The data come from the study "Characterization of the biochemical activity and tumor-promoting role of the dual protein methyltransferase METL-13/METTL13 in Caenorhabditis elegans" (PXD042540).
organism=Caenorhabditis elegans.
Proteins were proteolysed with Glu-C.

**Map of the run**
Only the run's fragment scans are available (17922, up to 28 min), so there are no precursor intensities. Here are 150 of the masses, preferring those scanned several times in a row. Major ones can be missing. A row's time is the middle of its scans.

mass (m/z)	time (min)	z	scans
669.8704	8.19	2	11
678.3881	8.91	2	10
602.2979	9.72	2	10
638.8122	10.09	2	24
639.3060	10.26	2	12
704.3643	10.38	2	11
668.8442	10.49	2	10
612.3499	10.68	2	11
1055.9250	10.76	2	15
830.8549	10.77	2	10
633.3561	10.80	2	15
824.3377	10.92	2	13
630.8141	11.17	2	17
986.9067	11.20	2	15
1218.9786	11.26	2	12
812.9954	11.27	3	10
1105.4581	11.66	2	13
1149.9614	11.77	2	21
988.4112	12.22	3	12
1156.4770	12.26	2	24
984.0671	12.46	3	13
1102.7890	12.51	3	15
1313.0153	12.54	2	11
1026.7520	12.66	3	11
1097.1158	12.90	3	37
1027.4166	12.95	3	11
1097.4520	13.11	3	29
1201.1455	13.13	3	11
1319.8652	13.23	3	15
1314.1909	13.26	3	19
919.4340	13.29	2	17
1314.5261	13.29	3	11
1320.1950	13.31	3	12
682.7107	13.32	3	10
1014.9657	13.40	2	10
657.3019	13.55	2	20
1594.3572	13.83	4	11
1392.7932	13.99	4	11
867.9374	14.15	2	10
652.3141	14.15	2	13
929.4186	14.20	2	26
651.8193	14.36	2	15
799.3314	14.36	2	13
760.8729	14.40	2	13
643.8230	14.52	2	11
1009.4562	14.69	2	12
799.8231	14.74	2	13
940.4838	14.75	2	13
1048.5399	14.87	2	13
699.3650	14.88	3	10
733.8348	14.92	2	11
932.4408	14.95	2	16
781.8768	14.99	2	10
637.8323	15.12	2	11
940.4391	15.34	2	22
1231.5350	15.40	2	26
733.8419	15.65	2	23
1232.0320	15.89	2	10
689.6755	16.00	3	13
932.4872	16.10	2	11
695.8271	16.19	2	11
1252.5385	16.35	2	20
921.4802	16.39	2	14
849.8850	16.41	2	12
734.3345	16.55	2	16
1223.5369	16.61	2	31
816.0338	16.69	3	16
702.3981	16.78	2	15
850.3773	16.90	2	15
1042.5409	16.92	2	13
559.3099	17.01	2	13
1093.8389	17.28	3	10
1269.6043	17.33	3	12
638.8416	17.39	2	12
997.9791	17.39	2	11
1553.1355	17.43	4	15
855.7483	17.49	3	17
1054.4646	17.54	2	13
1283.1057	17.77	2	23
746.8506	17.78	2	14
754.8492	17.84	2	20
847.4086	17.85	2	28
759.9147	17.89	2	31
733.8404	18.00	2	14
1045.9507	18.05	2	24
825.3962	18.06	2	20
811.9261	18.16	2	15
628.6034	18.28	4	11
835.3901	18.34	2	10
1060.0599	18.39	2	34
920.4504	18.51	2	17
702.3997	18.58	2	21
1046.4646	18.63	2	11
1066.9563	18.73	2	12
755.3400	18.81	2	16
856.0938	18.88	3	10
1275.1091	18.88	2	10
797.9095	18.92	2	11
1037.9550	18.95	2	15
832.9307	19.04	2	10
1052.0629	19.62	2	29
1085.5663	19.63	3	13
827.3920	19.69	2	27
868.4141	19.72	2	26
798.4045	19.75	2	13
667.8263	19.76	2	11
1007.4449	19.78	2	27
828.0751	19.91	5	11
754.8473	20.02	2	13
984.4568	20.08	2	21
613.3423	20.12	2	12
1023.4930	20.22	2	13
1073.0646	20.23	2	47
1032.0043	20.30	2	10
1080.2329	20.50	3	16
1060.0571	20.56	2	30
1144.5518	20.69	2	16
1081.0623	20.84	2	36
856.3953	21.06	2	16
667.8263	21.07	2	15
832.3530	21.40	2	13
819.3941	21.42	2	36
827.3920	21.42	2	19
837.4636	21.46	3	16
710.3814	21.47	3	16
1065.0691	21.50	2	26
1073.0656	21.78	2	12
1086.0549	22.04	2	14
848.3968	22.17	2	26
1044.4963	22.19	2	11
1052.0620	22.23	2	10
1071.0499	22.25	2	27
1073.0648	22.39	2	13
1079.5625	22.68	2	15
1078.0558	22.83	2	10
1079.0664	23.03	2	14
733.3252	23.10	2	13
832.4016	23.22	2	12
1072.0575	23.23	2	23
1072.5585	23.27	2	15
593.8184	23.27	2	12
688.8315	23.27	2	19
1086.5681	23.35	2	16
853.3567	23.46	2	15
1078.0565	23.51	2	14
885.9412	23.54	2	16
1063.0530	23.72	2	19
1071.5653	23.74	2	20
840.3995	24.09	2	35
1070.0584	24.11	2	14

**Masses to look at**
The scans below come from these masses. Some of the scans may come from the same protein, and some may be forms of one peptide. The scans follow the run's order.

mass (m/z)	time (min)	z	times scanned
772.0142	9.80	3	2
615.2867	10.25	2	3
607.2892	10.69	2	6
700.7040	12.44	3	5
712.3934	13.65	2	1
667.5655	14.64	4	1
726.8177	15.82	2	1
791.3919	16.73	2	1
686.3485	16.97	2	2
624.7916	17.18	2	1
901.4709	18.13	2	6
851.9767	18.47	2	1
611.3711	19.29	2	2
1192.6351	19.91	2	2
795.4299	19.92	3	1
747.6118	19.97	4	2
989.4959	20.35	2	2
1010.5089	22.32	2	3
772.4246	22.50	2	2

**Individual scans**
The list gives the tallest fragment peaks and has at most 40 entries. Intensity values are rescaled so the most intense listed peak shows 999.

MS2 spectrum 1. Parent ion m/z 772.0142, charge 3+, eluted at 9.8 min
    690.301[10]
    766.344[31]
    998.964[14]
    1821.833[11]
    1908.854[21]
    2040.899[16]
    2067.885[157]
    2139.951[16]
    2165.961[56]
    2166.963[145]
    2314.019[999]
Annotation: y21 (1821.83), y22 +S (1908.85), y25 +GSS (2139.95), b25 (2067.89), b26 +V (2166.96), precursor (2314.02)
Best match: SSGSSSSGSGSGSGKRGGGGSGNEVVE (low, 60%)
Protein: Protein disulfide-isomerase A6 homolog (pdi-6, Q11067), if the peptide is right

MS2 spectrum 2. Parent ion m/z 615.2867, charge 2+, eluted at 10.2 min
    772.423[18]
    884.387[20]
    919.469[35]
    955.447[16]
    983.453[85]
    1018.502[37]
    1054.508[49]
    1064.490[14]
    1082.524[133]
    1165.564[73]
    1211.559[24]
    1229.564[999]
Annotation: y8 (919.47), b7 (884.39), b8 +V (983.45), b9 +V (1082.52), b9-H2O (1064.49), precursor (1229.56)
Best match: M[Oxidation]YSKKDDVVE (high, 90%)
Protein: Protein disulfide-isomerase A6 homolog (pdi-6, Q11067)

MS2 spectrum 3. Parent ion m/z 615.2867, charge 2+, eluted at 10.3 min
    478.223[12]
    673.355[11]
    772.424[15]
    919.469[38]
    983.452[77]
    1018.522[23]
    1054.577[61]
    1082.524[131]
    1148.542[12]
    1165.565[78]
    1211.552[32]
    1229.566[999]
The same precursor as scan 2 and at about the same time. The peaks in common include scan 2's b8, b9 and y8.
Annotation: y8 (919.47), b8 (983.45), b9 +V (1082.52), b9-CH4SO (1018.52), precursor (1229.57)
Best match: M[Oxidation]YSKKDDVVE (high, 90%)
Protein: Protein disulfide-isomerase A6 homolog (pdi-6, Q11067)

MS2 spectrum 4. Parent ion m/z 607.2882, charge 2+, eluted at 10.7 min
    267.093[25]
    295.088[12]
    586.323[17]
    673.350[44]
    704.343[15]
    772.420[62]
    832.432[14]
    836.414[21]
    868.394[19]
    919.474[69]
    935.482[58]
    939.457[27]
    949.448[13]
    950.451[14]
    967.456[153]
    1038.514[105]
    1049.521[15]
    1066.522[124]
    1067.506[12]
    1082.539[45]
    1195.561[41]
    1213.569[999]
Compared with scan 2, the neutral mass is about 16.00 Da lighter. Shared peaks include scan 2's y8. Moved by the same mass: that scan's b7 to 868.39, b8 to 967.46, b9 to 1066.52.
Annotation: y6 (704.34), y7 +K (832.43), y8 +S (919.47), y9 +Y (1082.54), b7 (868.39), b8 +V (967.46), b9 +V (1066.52), b8-H2O (949.45), a8 (939.46), b8-H2O 13C (950.45)
Best match: MYSKKDDVVE (very high, 99%)
Protein: Protein disulfide-isomerase A6 homolog (pdi-6, Q11067)

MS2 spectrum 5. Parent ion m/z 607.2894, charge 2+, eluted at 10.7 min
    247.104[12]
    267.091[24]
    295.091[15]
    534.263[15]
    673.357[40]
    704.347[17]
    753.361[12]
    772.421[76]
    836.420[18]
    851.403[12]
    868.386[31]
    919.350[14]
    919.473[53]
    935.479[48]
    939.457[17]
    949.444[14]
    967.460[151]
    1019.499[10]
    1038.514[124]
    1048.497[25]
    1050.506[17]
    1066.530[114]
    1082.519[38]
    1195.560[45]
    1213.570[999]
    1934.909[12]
The same precursor as scan 4 and at about the same time. Shared peaks include scan 4's b7, b8, b9, y6 and y8.
Annotation: y6 (704.35), y8 +SK (919.47), b6 (753.36), b7 +D (868.39), b8 +V (967.46), b9 +V (1066.53), b8-H2O (949.44), a8 (939.46)
Best match: MYSKKDDVVE (very high, 99%)
Protein: Protein disulfide-isomerase A6 homolog (pdi-6, Q11067)

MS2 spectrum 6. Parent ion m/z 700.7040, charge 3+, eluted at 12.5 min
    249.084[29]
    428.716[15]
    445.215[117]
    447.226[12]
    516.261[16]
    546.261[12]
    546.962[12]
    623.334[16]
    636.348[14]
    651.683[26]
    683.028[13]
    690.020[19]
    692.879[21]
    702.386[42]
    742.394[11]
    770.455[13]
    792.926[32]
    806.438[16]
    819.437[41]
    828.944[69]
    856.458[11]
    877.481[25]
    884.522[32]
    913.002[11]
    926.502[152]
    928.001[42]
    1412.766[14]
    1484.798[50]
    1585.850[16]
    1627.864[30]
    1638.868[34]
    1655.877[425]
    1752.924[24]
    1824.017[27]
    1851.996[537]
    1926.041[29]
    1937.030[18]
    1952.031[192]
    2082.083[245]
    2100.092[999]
Annotation: y5 (516.26), y9 (856.46), y16 (1627.86), b13 (1412.77), b14(2+) +A (742.39), b15(2+) +T (792.93), b16 +A (1655.88), b17 +P (1752.92), b18 +V (1852.00), b18(2+) (926.50), b16-NH3 (1638.87), b16-H2O(2+) (819.44), precursor (2100.09)
Best match: SKKEPWKTSTAPAATAPVTE (high, 90%)
Protein: La-related protein 1 (larp-1, D5MCN2)

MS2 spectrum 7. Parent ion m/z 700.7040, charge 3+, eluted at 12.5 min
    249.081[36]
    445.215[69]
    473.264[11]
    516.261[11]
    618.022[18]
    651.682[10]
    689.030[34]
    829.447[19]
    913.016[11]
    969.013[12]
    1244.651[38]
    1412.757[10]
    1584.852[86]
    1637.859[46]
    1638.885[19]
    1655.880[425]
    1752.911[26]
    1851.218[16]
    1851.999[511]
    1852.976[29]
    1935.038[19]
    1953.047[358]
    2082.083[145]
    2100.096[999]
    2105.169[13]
Same precursor as scan 6 and at about the same time. Shared peaks include that scan's b13, b16, b17, b18 and y5.
Annotation: y5 (516.26), b4 (473.26), b11 (1244.65), b13 +PA (1412.76), b15 +AT (1584.85), b16 +A (1655.88), b17 +P (1752.91), b18 +V (1852.00), b19 +T (1953.05), b16-H2O (1637.86), b19-H2O (1935.04), precursor (2100.10)
Best match: SKKEPWKTSTAPAATAPVTE (high, 90%)
Protein: La-related protein 1 (larp-1, D5MCN2)

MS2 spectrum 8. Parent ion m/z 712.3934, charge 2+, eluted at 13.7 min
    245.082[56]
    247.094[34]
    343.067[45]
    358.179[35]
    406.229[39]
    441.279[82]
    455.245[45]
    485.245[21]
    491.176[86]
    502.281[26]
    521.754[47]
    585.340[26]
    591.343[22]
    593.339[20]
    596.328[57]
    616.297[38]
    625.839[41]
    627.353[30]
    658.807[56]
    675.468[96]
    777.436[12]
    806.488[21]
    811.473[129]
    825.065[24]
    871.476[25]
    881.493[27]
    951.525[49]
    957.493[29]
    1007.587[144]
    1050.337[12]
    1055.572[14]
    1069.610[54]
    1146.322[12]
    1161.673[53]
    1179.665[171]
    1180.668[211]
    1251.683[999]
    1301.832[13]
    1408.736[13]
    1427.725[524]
Annotation: y4 (455.25), y10 (1055.57), y12 +PV (1251.68), b6 (596.33), b8 +KS (811.47), b8(2+) (406.23), b12 (1179.67), b10-H2O (951.53), b12-H2O (1161.67), b12 13C (1180.67)
Best match: ATPVVQKSSAPIPE (moderate, 80%)
Protein: La-related protein 1 (larp-1, D5MCN2), if the peptide is right

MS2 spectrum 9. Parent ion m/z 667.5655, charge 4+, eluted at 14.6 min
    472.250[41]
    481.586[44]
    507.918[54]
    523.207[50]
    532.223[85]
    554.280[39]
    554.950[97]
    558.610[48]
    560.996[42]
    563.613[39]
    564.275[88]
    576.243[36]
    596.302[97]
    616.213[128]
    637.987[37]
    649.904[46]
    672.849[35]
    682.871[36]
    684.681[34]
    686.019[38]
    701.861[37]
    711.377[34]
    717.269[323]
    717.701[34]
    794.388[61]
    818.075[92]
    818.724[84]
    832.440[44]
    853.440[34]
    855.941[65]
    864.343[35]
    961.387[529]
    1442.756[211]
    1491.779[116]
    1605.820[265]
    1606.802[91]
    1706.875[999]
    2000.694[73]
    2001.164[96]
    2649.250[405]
Annotation: y5 (616.21), y6 +T (717.27), y7 +F (864.34), y8 +P (961.39), y21(3+) (794.39), b5 (472.25), b14 (1442.76), b14(3+) (481.59), b15 +Y (1605.82), b16 +T (1706.88), b19(3+) +PFT (684.68)
Best match: SQAGKTGFGQPRQVYTPFTDDTHE (high, 90%)
Protein: Calponin-like protein OV9M (clik-1, Q23050)

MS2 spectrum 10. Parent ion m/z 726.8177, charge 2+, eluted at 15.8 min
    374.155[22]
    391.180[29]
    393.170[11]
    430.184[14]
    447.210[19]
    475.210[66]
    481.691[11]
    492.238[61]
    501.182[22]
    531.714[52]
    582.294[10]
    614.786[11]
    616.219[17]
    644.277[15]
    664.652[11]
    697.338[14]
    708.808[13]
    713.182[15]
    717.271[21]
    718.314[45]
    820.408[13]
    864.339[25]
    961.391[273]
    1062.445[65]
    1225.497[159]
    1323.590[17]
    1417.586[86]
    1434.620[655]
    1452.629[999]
Relative to scan 9, the neutral mass is about 1214.61 Da lighter. Recurring here: scan 9's y5, y6, y7 and y8.
Annotation: y5 (616.22), y6 +T (717.27), y7 +F (864.34), y8 +P (961.39), y9 +T (1062.45), y9(2+) (531.71), y10 +Y (1225.50), b4 (492.24), b4-NH3 (475.21), b11-H2O(2+) (644.28), precursor-NH3(2+) (718.31), precursor (1452.63)
Best match: QVYTPFTDDTHE (very high, 99%)
Protein: Calponin-like protein OV9M (clik-1, Q23050)

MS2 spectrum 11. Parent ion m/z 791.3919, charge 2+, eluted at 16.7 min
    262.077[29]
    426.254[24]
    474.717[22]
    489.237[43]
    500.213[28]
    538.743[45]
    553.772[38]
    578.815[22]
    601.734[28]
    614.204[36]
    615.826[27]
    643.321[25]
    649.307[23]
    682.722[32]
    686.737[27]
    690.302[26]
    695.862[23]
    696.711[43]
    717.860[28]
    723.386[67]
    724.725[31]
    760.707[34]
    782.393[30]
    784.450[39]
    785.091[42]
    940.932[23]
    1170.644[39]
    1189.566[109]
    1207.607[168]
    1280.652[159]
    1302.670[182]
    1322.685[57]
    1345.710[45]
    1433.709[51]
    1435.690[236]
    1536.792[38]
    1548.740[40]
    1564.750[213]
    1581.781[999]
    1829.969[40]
Annotation: b10(2+) (553.77), b11 +T (1207.61), b13(2+) +LN (717.86), b11-H2O (1189.57), b12-H2O (1302.67), precursor-H2O(2+) (782.39), precursor (1581.78)
Best match: IQAIHADLDETLNE (low, 60%)
Protein: Myosin-4 (unc-54, P02566), if the peptide is right

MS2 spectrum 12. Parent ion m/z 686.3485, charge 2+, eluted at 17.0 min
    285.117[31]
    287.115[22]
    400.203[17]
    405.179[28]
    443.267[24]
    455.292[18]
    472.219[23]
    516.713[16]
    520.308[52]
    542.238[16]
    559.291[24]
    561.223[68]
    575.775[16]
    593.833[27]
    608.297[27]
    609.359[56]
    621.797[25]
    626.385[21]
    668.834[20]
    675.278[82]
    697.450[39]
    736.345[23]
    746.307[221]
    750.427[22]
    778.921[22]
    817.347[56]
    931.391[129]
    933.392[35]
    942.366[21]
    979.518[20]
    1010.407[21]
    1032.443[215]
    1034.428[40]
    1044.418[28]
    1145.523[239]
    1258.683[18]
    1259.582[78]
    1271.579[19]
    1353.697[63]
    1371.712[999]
Annotation: y2 +HE (285.12), y4 +FE (561.22), y5 +N (675.28), y6 +A (746.31), y7 +A (817.35), y8 +N (931.39), y9 +T (1032.44), y9(2+) (516.71), y10 +L (1145.52), b6 (626.39), b6-NH3 (609.36)
Best match: ILLTNAANFEHE (very high, 99%)
Protein: CBS domain-containing protein (aakg-2, O02168)

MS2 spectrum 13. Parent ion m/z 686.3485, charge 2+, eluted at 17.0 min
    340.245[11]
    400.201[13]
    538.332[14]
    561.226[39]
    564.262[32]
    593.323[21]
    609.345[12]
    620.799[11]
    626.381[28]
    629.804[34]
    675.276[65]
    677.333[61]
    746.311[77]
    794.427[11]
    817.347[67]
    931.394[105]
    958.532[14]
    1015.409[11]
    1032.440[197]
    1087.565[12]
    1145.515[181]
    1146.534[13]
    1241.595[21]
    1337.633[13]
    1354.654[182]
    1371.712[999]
The same precursor as scan 12 and at about the same time. Recurring here: that scan's b6, y4, y5, y6, y7, y8, y9 and y10.
Annotation: y4 (561.23), y5 +N (675.28), y6 +A (746.31), y7 +A (817.35), y8 +N (931.39), y9 +T (1032.44), y10 +L (1145.52), y11(2+) +L (629.80), b6 (626.38), b9 +ANF (958.53), b10 +E (1087.57), y9-NH3 (1015.41), y10-H2O(2+) (564.26), y11-NH3 (1241.60), y11-H2O(2+) (620.80), b5-NH3 (538.33), b8-NH3 (794.43), precursor-H2O(2+) (677.33)
Best match: ILLTNAANFEHE (very high, 99%)
Protein: CBS domain-containing protein (aakg-2, O02168)

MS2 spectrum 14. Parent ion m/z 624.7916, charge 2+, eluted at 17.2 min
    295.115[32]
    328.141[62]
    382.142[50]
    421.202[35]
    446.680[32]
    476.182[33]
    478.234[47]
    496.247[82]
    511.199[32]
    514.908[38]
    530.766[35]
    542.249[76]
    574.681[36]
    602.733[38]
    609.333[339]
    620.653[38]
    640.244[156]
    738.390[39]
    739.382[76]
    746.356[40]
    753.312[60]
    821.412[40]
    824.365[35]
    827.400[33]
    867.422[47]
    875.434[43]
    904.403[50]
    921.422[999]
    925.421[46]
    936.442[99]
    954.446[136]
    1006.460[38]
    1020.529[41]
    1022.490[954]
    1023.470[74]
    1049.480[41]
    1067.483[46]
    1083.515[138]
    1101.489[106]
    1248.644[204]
Annotation: y4 (511.20), y5 +E (640.24), y7 +AL (824.37), y8 +P (921.42), y9 +Q (1049.48), b6 (496.25), b7 +L (609.33), b8 +E (738.39), b9 +E (867.42), b10 +S (954.45), b6-H2O (478.23), b10-H2O (936.44), b11-H2O (1083.52)
Best match: GAAQPALEESFE (very high, 99%)
Protein: Protein disulfide-isomerase A6 homolog (pdi-6, Q11067)

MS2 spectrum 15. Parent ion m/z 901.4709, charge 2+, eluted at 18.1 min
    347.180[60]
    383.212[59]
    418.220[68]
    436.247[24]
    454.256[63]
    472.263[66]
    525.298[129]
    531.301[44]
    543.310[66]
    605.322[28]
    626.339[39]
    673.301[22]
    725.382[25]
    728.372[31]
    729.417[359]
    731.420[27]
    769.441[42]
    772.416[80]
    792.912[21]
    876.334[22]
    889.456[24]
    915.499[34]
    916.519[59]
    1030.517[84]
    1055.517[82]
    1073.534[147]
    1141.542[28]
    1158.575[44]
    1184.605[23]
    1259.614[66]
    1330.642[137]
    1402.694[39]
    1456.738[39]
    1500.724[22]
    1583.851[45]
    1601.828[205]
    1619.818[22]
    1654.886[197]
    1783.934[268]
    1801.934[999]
Annotation: y7 (729.42), y8 +W (915.50), y9 +D (1030.52), y10 +Q (1158.58), y11 +T (1259.61), y12 +A (1330.64), y15 +TVA (1601.83), b6 (543.31), b8 +TQ (772.42), b10 +DW (1073.53), b15 (1583.85), b16 +A (1654.89), y10-NH3 (1141.54), y15-NH3(2+) (792.91), b6-H2O (525.30), b7-H2O (626.34), b10-H2O (1055.52), precursor (1801.93)
Best match: TVTVAATQDWPTLAKAE (very high, 99%)
Protein: La-related protein 1 (larp-1, D5MCN2)

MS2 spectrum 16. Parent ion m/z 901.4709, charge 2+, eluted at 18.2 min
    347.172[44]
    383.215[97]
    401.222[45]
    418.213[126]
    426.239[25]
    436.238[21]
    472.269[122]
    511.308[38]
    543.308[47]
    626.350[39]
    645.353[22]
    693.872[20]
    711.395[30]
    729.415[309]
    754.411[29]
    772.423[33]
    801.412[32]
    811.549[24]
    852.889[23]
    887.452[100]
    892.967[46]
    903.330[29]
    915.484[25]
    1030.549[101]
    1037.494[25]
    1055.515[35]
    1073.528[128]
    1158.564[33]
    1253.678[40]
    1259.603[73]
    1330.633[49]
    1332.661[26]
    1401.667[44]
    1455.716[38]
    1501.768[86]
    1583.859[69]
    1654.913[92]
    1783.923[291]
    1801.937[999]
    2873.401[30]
Same precursor as scan 15 and at about the same time. Shared peaks include that scan's b8, b10, b15, b16, y7, y8, y10 and y11.
Annotation: y7 (729.42), y8 +W (915.48), y10 +QD (1158.56), y11 +T (1259.60), y15(2+) (801.41), b5 (472.27), b6 +A (543.31), b8 +TQ (772.42), b9 +D (887.45), b10 +W (1073.53), b15 (1583.86), b16 +A (1654.91), y7-H2O (711.40), b7-H2O (626.35), b8-H2O (754.41), b10-H2O (1055.52), precursor-NH3(2+) (892.97), precursor (1801.94)
Best match: TVTVAATQDWPTLAKAE (very high, 99%)
Protein: La-related protein 1 (larp-1, D5MCN2)

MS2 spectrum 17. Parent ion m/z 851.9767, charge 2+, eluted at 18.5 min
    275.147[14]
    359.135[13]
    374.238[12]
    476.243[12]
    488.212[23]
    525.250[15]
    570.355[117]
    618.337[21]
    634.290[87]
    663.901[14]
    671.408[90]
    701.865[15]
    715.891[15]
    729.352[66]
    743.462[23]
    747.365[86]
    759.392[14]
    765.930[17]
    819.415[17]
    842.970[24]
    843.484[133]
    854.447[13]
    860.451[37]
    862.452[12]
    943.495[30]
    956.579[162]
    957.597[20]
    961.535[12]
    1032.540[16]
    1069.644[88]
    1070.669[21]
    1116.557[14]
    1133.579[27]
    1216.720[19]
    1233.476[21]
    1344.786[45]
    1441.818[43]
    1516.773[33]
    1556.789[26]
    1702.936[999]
Annotation: y3 +VQK (374.24), y5 +PV (570.36), y6 +T (671.41), y8 +TA (843.48), y9 +I (956.58), y10 +I (1069.64), y11 +F (1216.72), y12 +Q (1344.79), y14(2+) +AD (765.93), b6 (634.29), b7 +I (747.37), b8 +I (860.45), b10 +TA (1032.54), b11 +T (1133.58), y12-H2O(2+) (663.90), y13-H2O (1441.82), b7-H2O (729.35), b9-H2O (943.50), b11-NH3 (1116.56), precursor-H2O(2+) (842.97), precursor (1702.94)
Best match: TAADQFIITATPVVQK (very high, 99%)
Protein: La-related protein 1 (larp-1, D5MCN2)

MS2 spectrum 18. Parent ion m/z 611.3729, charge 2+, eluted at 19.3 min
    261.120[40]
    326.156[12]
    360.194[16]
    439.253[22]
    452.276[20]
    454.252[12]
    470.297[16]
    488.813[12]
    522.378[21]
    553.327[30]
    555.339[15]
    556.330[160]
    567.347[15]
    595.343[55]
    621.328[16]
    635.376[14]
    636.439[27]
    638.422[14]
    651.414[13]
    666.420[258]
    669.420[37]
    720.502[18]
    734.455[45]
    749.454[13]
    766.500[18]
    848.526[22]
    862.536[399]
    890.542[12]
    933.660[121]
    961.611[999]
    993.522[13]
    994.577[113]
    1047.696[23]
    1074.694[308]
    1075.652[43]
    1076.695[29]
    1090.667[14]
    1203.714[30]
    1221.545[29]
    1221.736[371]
Annotation: y5 (556.33), y6 +I (669.42), y9 +PVE (994.58), b5 (553.33), b6 +I (666.42), b8 +PV (862.54), b9 +V (961.61), b10 +L (1074.69), y6-H2O (651.41), a6 (638.42), precursor (1221.74), PVEI internal (439.25), PVEIPV internal (635.38)
Best match: VKPVEIPVVLE (very high, 99%)
Protein: La-related protein 1 (larp-1, D5MCN2)

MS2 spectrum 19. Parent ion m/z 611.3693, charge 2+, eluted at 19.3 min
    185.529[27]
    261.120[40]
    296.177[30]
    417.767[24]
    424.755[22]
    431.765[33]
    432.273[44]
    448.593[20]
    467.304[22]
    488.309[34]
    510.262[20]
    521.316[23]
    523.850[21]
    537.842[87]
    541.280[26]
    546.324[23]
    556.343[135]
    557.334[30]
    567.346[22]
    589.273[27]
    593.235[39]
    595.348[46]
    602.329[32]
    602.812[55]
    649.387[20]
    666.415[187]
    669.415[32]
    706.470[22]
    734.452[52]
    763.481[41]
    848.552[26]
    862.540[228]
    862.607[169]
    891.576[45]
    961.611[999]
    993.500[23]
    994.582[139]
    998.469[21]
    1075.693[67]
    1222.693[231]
Same precursor as scan 18 and at about the same time. The peaks in common include scan 18's b6, b8, b9, y5, y6 and y9.
Annotation: y5 (556.34), y6 +I (669.42), y9 +PVE (994.58), b6 (666.42), b7 +P (763.48), b8 +V (862.54), b8(2+) (431.77), b9 +V (961.61), b10(2+) +L (537.84), b6-NH3 (649.39)
Best match: VKPVEIPVVLE (very high, 99%)
Protein: La-related protein 1 (larp-1, D5MCN2)

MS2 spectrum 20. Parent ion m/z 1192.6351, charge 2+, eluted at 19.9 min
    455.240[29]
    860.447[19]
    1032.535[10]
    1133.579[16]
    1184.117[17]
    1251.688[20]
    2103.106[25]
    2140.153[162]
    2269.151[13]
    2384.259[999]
Relative to scan 17, the neutral mass is about 681.32 Da heavier. The peaks in common include that scan's b8, b10 and b11. Moved by the same mass: scan 17's y5 to 1251.69 (y12 here).
Annotation: y12 (1251.69), b8 (860.45), b10 +TA (1032.54), b11 +T (1133.58), b21 (2140.15), precursor-NH3(2+) (1184.12), precursor (2384.26)
Best match: TAADQFIITATPVVQKSSAPIPE (low, 60%)
Protein: La-related protein 1 (larp-1, D5MCN2), if the peptide is right

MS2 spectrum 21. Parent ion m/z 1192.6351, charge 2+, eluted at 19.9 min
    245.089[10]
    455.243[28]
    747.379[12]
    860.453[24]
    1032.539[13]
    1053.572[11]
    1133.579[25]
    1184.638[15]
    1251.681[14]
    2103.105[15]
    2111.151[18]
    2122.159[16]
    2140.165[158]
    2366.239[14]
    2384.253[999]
Relative to scan 17, the neutral mass is about 681.32 Da heavier. The peaks in common include scan 17's b7, b8, b10 and b11. Shifted by that mass: scan 17's y5 to 1251.68 (y12 here).
Annotation: y4 (455.24), y12 (1251.68), b7 (747.38), b8 +I (860.45), b10 +TA (1032.54), b11 +T (1133.58), b21 (2140.17), b21-H2O (2122.16)
Best match: TAADQFIITATPVVQKSSAPIPE (high, 90%)
Protein: La-related protein 1 (larp-1, D5MCN2)

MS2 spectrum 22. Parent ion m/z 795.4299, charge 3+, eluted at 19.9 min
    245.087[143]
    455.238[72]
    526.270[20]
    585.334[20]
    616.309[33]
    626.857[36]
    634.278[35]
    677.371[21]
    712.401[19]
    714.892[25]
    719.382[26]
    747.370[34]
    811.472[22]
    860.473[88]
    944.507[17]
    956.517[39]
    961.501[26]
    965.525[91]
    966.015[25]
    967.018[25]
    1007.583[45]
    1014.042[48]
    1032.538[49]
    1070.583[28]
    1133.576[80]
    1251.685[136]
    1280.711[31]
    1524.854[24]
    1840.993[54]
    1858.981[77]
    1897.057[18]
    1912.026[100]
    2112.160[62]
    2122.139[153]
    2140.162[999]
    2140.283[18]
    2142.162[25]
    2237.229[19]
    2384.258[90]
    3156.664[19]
The same neutral mass as scan 21, in a different charge state and at about the same time. The peaks in common include scan 21's b7, b10, b11, b21 and y12.
Annotation: y9 (956.52), y12 +PVV (1251.69), y14(2+) +AT (712.40), y15 +T (1524.85), b6 (634.28), b7 +I (747.37), b9 +IT (961.50), b10 +A (1032.54), b11 +T (1133.58), b18 (1858.98), b19(2+) +A (965.53), b20(2+) +P (1014.04), b21 +I (2140.16), b21(2+) (1070.58), b22 +P (2237.23), b18-H2O (1840.99), b19-H2O (1912.03), b21-H2O (2122.14)
Best match: TAADQFIITATPVVQKSSAPIPE (very high, 99%)
Protein: La-related protein 1 (larp-1, D5MCN2)

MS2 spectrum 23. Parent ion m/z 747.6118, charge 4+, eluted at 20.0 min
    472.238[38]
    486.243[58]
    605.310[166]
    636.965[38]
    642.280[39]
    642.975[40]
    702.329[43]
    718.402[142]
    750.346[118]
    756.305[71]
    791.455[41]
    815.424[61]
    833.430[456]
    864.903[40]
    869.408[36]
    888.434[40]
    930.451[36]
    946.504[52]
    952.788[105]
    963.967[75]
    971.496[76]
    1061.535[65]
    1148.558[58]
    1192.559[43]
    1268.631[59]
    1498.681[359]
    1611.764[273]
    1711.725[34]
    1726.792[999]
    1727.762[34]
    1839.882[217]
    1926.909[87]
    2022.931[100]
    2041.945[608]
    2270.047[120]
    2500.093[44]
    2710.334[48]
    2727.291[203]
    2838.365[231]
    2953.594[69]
Annotation: y5 (605.31), y6 +L (718.40), y7 +D (833.43), y8 +I (946.50), y9 +D (1061.54), y10 +S (1148.56), b9 (971.50), b9(2+) (486.24), b12 +PAE (1268.63), b14 +DD (1498.68), b15 +I (1611.76), b16 +D (1726.79), b17 +L (1839.88), b18 +S (1926.91), b18(2+) (963.97), b18(3+) (642.98), b19 +D (2041.95), b21 +ID (2270.05), b25 (2727.29), b26(3+) +E (952.79), y7-H2O (815.42), b26-H2O (2838.37), DLDK internal (472.24)
Best match: KWDGKDGALPAEDDIDLSDIDLDKTEL (very high, 99%)
Protein: Protein disulfide-isomerase A6 homolog (pdi-6, Q11067)

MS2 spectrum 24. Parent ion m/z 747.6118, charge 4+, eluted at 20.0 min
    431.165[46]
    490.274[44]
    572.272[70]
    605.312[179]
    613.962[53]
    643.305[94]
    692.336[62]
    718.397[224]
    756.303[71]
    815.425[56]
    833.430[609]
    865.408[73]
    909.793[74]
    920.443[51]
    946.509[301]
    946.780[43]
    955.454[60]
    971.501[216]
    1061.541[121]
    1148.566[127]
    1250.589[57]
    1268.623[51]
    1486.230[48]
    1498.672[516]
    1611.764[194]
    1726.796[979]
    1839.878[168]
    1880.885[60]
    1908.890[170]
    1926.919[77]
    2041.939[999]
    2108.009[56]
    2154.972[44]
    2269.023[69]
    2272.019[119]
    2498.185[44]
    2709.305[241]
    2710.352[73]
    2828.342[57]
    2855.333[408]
Same precursor as scan 23 and at about the same time. The peaks in common include scan 23's b18, b19, y5, y6, y7, y8, y9 and y10.
Annotation: y5 (605.31), y6 +L (718.40), y7 +D (833.43), y8 +I (946.51), y9 +D (1061.54), y10 +S (1148.57), b9 (971.50), b12 +PAE (1268.62), b13(2+) +D (692.34), b14 +D (1498.67), b15 +I (1611.76), b16 +D (1726.80), b17 +L (1839.88), b17(2+) (920.44), b17(3+) (613.96), b18 +S (1926.92), b19 +D (2041.94), b23 (2498.19), y7-H2O (815.43), b18-H2O (1908.89), b18-NH3(2+) (955.45), b25-H2O (2709.31)
Best match: KWDGKDGALPAEDDIDLSDIDLDKTEL (very high, 99%)
Protein: Protein disulfide-isomerase A6 homolog (pdi-6, Q11067)

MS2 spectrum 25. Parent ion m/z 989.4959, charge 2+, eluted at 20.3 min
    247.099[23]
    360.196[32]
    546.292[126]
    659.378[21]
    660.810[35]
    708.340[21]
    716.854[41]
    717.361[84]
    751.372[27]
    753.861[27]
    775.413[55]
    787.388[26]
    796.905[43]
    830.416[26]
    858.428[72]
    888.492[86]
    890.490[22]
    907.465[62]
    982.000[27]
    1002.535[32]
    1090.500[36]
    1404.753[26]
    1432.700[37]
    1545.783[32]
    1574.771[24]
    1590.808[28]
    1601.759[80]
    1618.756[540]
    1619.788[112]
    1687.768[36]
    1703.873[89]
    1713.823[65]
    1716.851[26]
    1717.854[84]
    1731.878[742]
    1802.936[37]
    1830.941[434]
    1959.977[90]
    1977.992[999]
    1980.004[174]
Annotation: y4 (546.29), y5 +I (659.38), y9 (1090.50), b7 (775.41), b8 +I (888.49), b9 +N (1002.54), b13 (1432.70), b13(2+) (716.85), b14 +W (1618.76), b15 +I (1731.88), b16 +V (1830.94), b13-NH3(2+) (708.34), b14-NH3 (1601.76), b16-NH3(2+) (907.47), a15 (1703.87), a16 (1802.94), precursor (1977.99)
Best match: ANFQSKVINSDDIWIVE (very high, 99%)
Protein: Protein disulfide-isomerase A6 homolog (pdi-6, Q11067)

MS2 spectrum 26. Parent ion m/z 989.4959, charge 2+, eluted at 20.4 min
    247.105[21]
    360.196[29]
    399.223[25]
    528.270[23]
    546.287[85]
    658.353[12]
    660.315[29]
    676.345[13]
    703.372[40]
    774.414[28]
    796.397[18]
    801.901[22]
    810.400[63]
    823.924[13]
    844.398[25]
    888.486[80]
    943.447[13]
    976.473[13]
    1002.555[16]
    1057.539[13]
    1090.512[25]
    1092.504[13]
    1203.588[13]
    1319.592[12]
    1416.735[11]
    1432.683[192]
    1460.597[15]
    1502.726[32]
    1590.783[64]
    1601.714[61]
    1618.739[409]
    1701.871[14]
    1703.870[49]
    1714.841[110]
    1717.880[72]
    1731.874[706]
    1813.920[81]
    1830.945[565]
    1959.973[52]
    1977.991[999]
Same precursor as scan 25 and at about the same time. Recurring here: that scan's b8, b9, b13, b15, b16, y4 and y9.
Annotation: y4 (546.29), y6 +DI (774.41), y8 +SD (976.47), y9 +N (1090.51), y10 +I (1203.59), b6 (676.35), b8 +VI (888.49), b9 +N (1002.56), b12(2+) +SDD (660.32), b13 +I (1432.68), b15 +WI (1731.87), b16 +V (1830.95), b15-NH3 (1714.84), b16-NH3 (1813.92), a15 (1703.87), precursor (1977.99)
Best match: ANFQSKVINSDDIWIVE (very high, 99%)
Protein: Protein disulfide-isomerase A6 homolog (pdi-6, Q11067)

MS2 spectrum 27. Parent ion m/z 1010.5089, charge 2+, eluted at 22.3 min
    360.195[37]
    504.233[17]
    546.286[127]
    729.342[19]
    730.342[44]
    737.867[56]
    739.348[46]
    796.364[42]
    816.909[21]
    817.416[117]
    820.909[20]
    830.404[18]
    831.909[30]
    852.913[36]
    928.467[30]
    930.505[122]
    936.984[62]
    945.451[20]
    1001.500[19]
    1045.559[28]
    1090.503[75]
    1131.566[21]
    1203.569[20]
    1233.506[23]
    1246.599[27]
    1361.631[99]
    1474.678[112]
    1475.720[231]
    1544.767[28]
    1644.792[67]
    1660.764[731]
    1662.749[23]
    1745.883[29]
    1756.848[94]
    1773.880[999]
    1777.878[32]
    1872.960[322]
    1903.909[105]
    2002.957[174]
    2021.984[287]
Relative to scan 25, this peptide measures about 42.03 Da heavier. Shared peaks include scan 25's y4 and y9. Shifted by that mass, divided by the ion's charge: scan 25's b8 to 930.51, b13(2+) to 737.87, b14 to 1660.76, b15 to 1773.88, b16 to 1872.96.
Annotation: y4 (546.29), y9 (1090.50), y10 +I (1203.57), b7 (817.42), b8 +I (930.51), b10 +NS (1131.57), b11 +D (1246.60), b12 +D (1361.63), b13(2+) +I (737.87), b14 +W (1660.76), b15 +I (1773.88), b16 +V (1872.96), b16(2+) (936.98), y16-NH3(2+) (945.45), b13-NH3(2+) (729.34), b15-NH3 (1756.85), b16-NH3(2+) (928.47), a15 (1745.88), precursor-H2O(2+) (1001.50)
Best match: [Acetyl]-ANFQSKVINSDDIWIVE (low, 60%)
Protein: Protein disulfide-isomerase A6 homolog (pdi-6, Q11067), if the peptide is right

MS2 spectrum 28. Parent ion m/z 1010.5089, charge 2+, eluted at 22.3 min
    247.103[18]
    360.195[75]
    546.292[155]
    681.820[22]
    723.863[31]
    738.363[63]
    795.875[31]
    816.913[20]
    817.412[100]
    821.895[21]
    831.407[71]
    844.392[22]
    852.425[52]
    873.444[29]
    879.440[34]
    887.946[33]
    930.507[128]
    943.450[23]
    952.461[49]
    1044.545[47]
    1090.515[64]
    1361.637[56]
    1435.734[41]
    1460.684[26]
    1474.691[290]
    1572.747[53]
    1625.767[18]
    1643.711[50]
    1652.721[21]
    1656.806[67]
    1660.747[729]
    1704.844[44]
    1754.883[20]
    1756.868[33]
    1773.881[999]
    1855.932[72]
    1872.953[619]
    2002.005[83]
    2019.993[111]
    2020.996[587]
Annotation: y4 (546.29), y9 (1090.52), b7 (817.41), b8 +I (930.51), b9 +N (1044.55), b12 +SDD (1361.64), b15 +IWI (1773.88), b16 +V (1872.95), y15-H2O(2+) (887.95), b14-H2O(2+) (821.90), b15-NH3 (1756.87), b16-NH3 (1855.93), precursor (2019.99)
Best match: [Acetyl]-ANFQSKVINSDDIWIVE (very low, 35%)
Protein: Protein disulfide-isomerase A6 homolog (pdi-6, Q11067), if the peptide is right

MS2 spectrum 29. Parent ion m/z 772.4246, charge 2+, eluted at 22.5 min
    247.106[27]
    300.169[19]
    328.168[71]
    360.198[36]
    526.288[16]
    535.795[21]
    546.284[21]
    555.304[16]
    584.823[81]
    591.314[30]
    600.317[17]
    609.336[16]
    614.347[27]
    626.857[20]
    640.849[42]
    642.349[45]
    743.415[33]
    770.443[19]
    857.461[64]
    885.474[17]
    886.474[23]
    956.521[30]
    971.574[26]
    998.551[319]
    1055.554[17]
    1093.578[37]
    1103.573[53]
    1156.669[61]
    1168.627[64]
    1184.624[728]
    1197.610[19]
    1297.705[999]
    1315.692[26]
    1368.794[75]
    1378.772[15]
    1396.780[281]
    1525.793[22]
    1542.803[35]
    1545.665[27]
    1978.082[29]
Annotation: y4 (546.28), y9 (1103.57), b5 (555.30), b6 +S (642.35), b7 +K (770.44), b8 +D (885.47), b9 +I (998.55), b10 +W (1184.62), b11 +L (1297.71), b12 +V (1396.78), y10-NH3(2+) (600.32), b11-NH3(2+) (640.85), b12-H2O (1378.77), a6 (614.35), a12 (1368.79), IW internal (300.17)
Best match: DLVLNSKDIWLVE (very high, 99%)
Protein: Protein disulfide-isomerase A6 homolog (pdi-6, Q11067)

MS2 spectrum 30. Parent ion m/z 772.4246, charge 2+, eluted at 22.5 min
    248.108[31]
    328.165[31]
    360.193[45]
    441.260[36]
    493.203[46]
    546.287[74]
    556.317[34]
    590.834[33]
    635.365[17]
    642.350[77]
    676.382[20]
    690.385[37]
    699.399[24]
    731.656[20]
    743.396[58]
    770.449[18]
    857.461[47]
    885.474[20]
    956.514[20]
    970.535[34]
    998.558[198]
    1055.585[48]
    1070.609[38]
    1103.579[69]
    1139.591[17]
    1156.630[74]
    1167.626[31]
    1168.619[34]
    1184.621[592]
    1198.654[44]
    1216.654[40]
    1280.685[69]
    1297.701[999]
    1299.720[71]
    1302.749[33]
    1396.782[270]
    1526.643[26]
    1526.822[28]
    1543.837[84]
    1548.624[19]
Same precursor as scan 29 and at about the same time. The peaks in common include scan 29's b7, b8, b9, b10, b11, b12, y4 and y9.
Annotation: y4 (546.29), y9 (1103.58), y10 +L (1216.65), b6 (642.35), b7 +K (770.45), b8 +D (885.47), b9 +I (998.56), b10 +W (1184.62), b11 +L (1297.70), b12 +V (1396.78), y10-H2O (1198.65), b10-NH3 (1167.63), b11-NH3 (1280.69), b12-NH3(2+) (690.39), precursor (1543.84), b10-NH3 13C (1168.62)
Best match: DLVLNSKDIWLVE (very high, 99%)
Protein: Protein disulfide-isomerase A6 homolog (pdi-6, Q11067)

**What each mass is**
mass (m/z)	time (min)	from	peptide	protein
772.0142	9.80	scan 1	SSGSSSSGSGSGSGKRGGGGSGNEVVE (uncertain)	pdi-6, if the peptide is right
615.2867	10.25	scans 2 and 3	M[Oxidation]YSKKDDVVE	pdi-6
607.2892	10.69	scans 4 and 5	MYSKKDDVVE	pdi-6
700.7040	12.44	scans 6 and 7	SKKEPWKTSTAPAATAPVTE	larp-1
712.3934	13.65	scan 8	ATPVVQKSSAPIPE (uncertain)	larp-1, if the peptide is right
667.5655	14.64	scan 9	SQAGKTGFGQPRQVYTPFTDDTHE	clik-1
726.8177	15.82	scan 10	QVYTPFTDDTHE	clik-1
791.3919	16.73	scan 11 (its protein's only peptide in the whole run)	IQAIHADLDETLNE (uncertain)	unc-54, if the peptide is right (rests on one peptide)
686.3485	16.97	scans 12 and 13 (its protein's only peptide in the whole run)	ILLTNAANFEHE	aakg-2 (rests on one peptide)
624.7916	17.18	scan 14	GAAQPALEESFE	pdi-6
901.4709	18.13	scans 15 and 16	TVTVAATQDWPTLAKAE	larp-1
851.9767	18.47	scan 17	TAADQFIITATPVVQK	larp-1
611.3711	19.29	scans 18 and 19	VKPVEIPVVLE	larp-1
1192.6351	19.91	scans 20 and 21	TAADQFIITATPVVQKSSAPIPE	larp-1
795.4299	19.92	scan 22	TAADQFIITATPVVQKSSAPIPE	larp-1
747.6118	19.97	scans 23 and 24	KWDGKDGALPAEDDIDLSDIDLDKTEL	pdi-6
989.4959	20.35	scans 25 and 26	ANFQSKVINSDDIWIVE	pdi-6
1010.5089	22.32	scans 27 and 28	[Acetyl]-ANFQSKVINSDDIWIVE (uncertain)	pdi-6, if the peptide is right
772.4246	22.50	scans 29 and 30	DLVLNSKDIWLVE	pdi-6

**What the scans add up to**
- Scans 2, 3, 4, 5, 14, 23, 24, 25, 26, 29 and 30: 5 peptides of Protein disulfide-isomerase A6 homolog (pdi-6, Q11067). These scans cover residues 19-28, 32-48, 176-188, 342-353 and 414-440 of its 440 residues. Scans 1, 27 and 28 may belong here too.
- Scans 6, 7, 15, 16, 17, 18, 19, 21 and 22: 5 peptides of La-related protein 1 (larp-1, D5MCN2). These scans cover residues 105-115, 147-169 and 193-229 of its 1150 residues. Scans 8 and 20 may belong here too.
- Scans 9 and 10: 2 peptides of Calponin-like protein OV9M (clik-1, Q23050). These scans cover residues 336-359 of its 406 residues.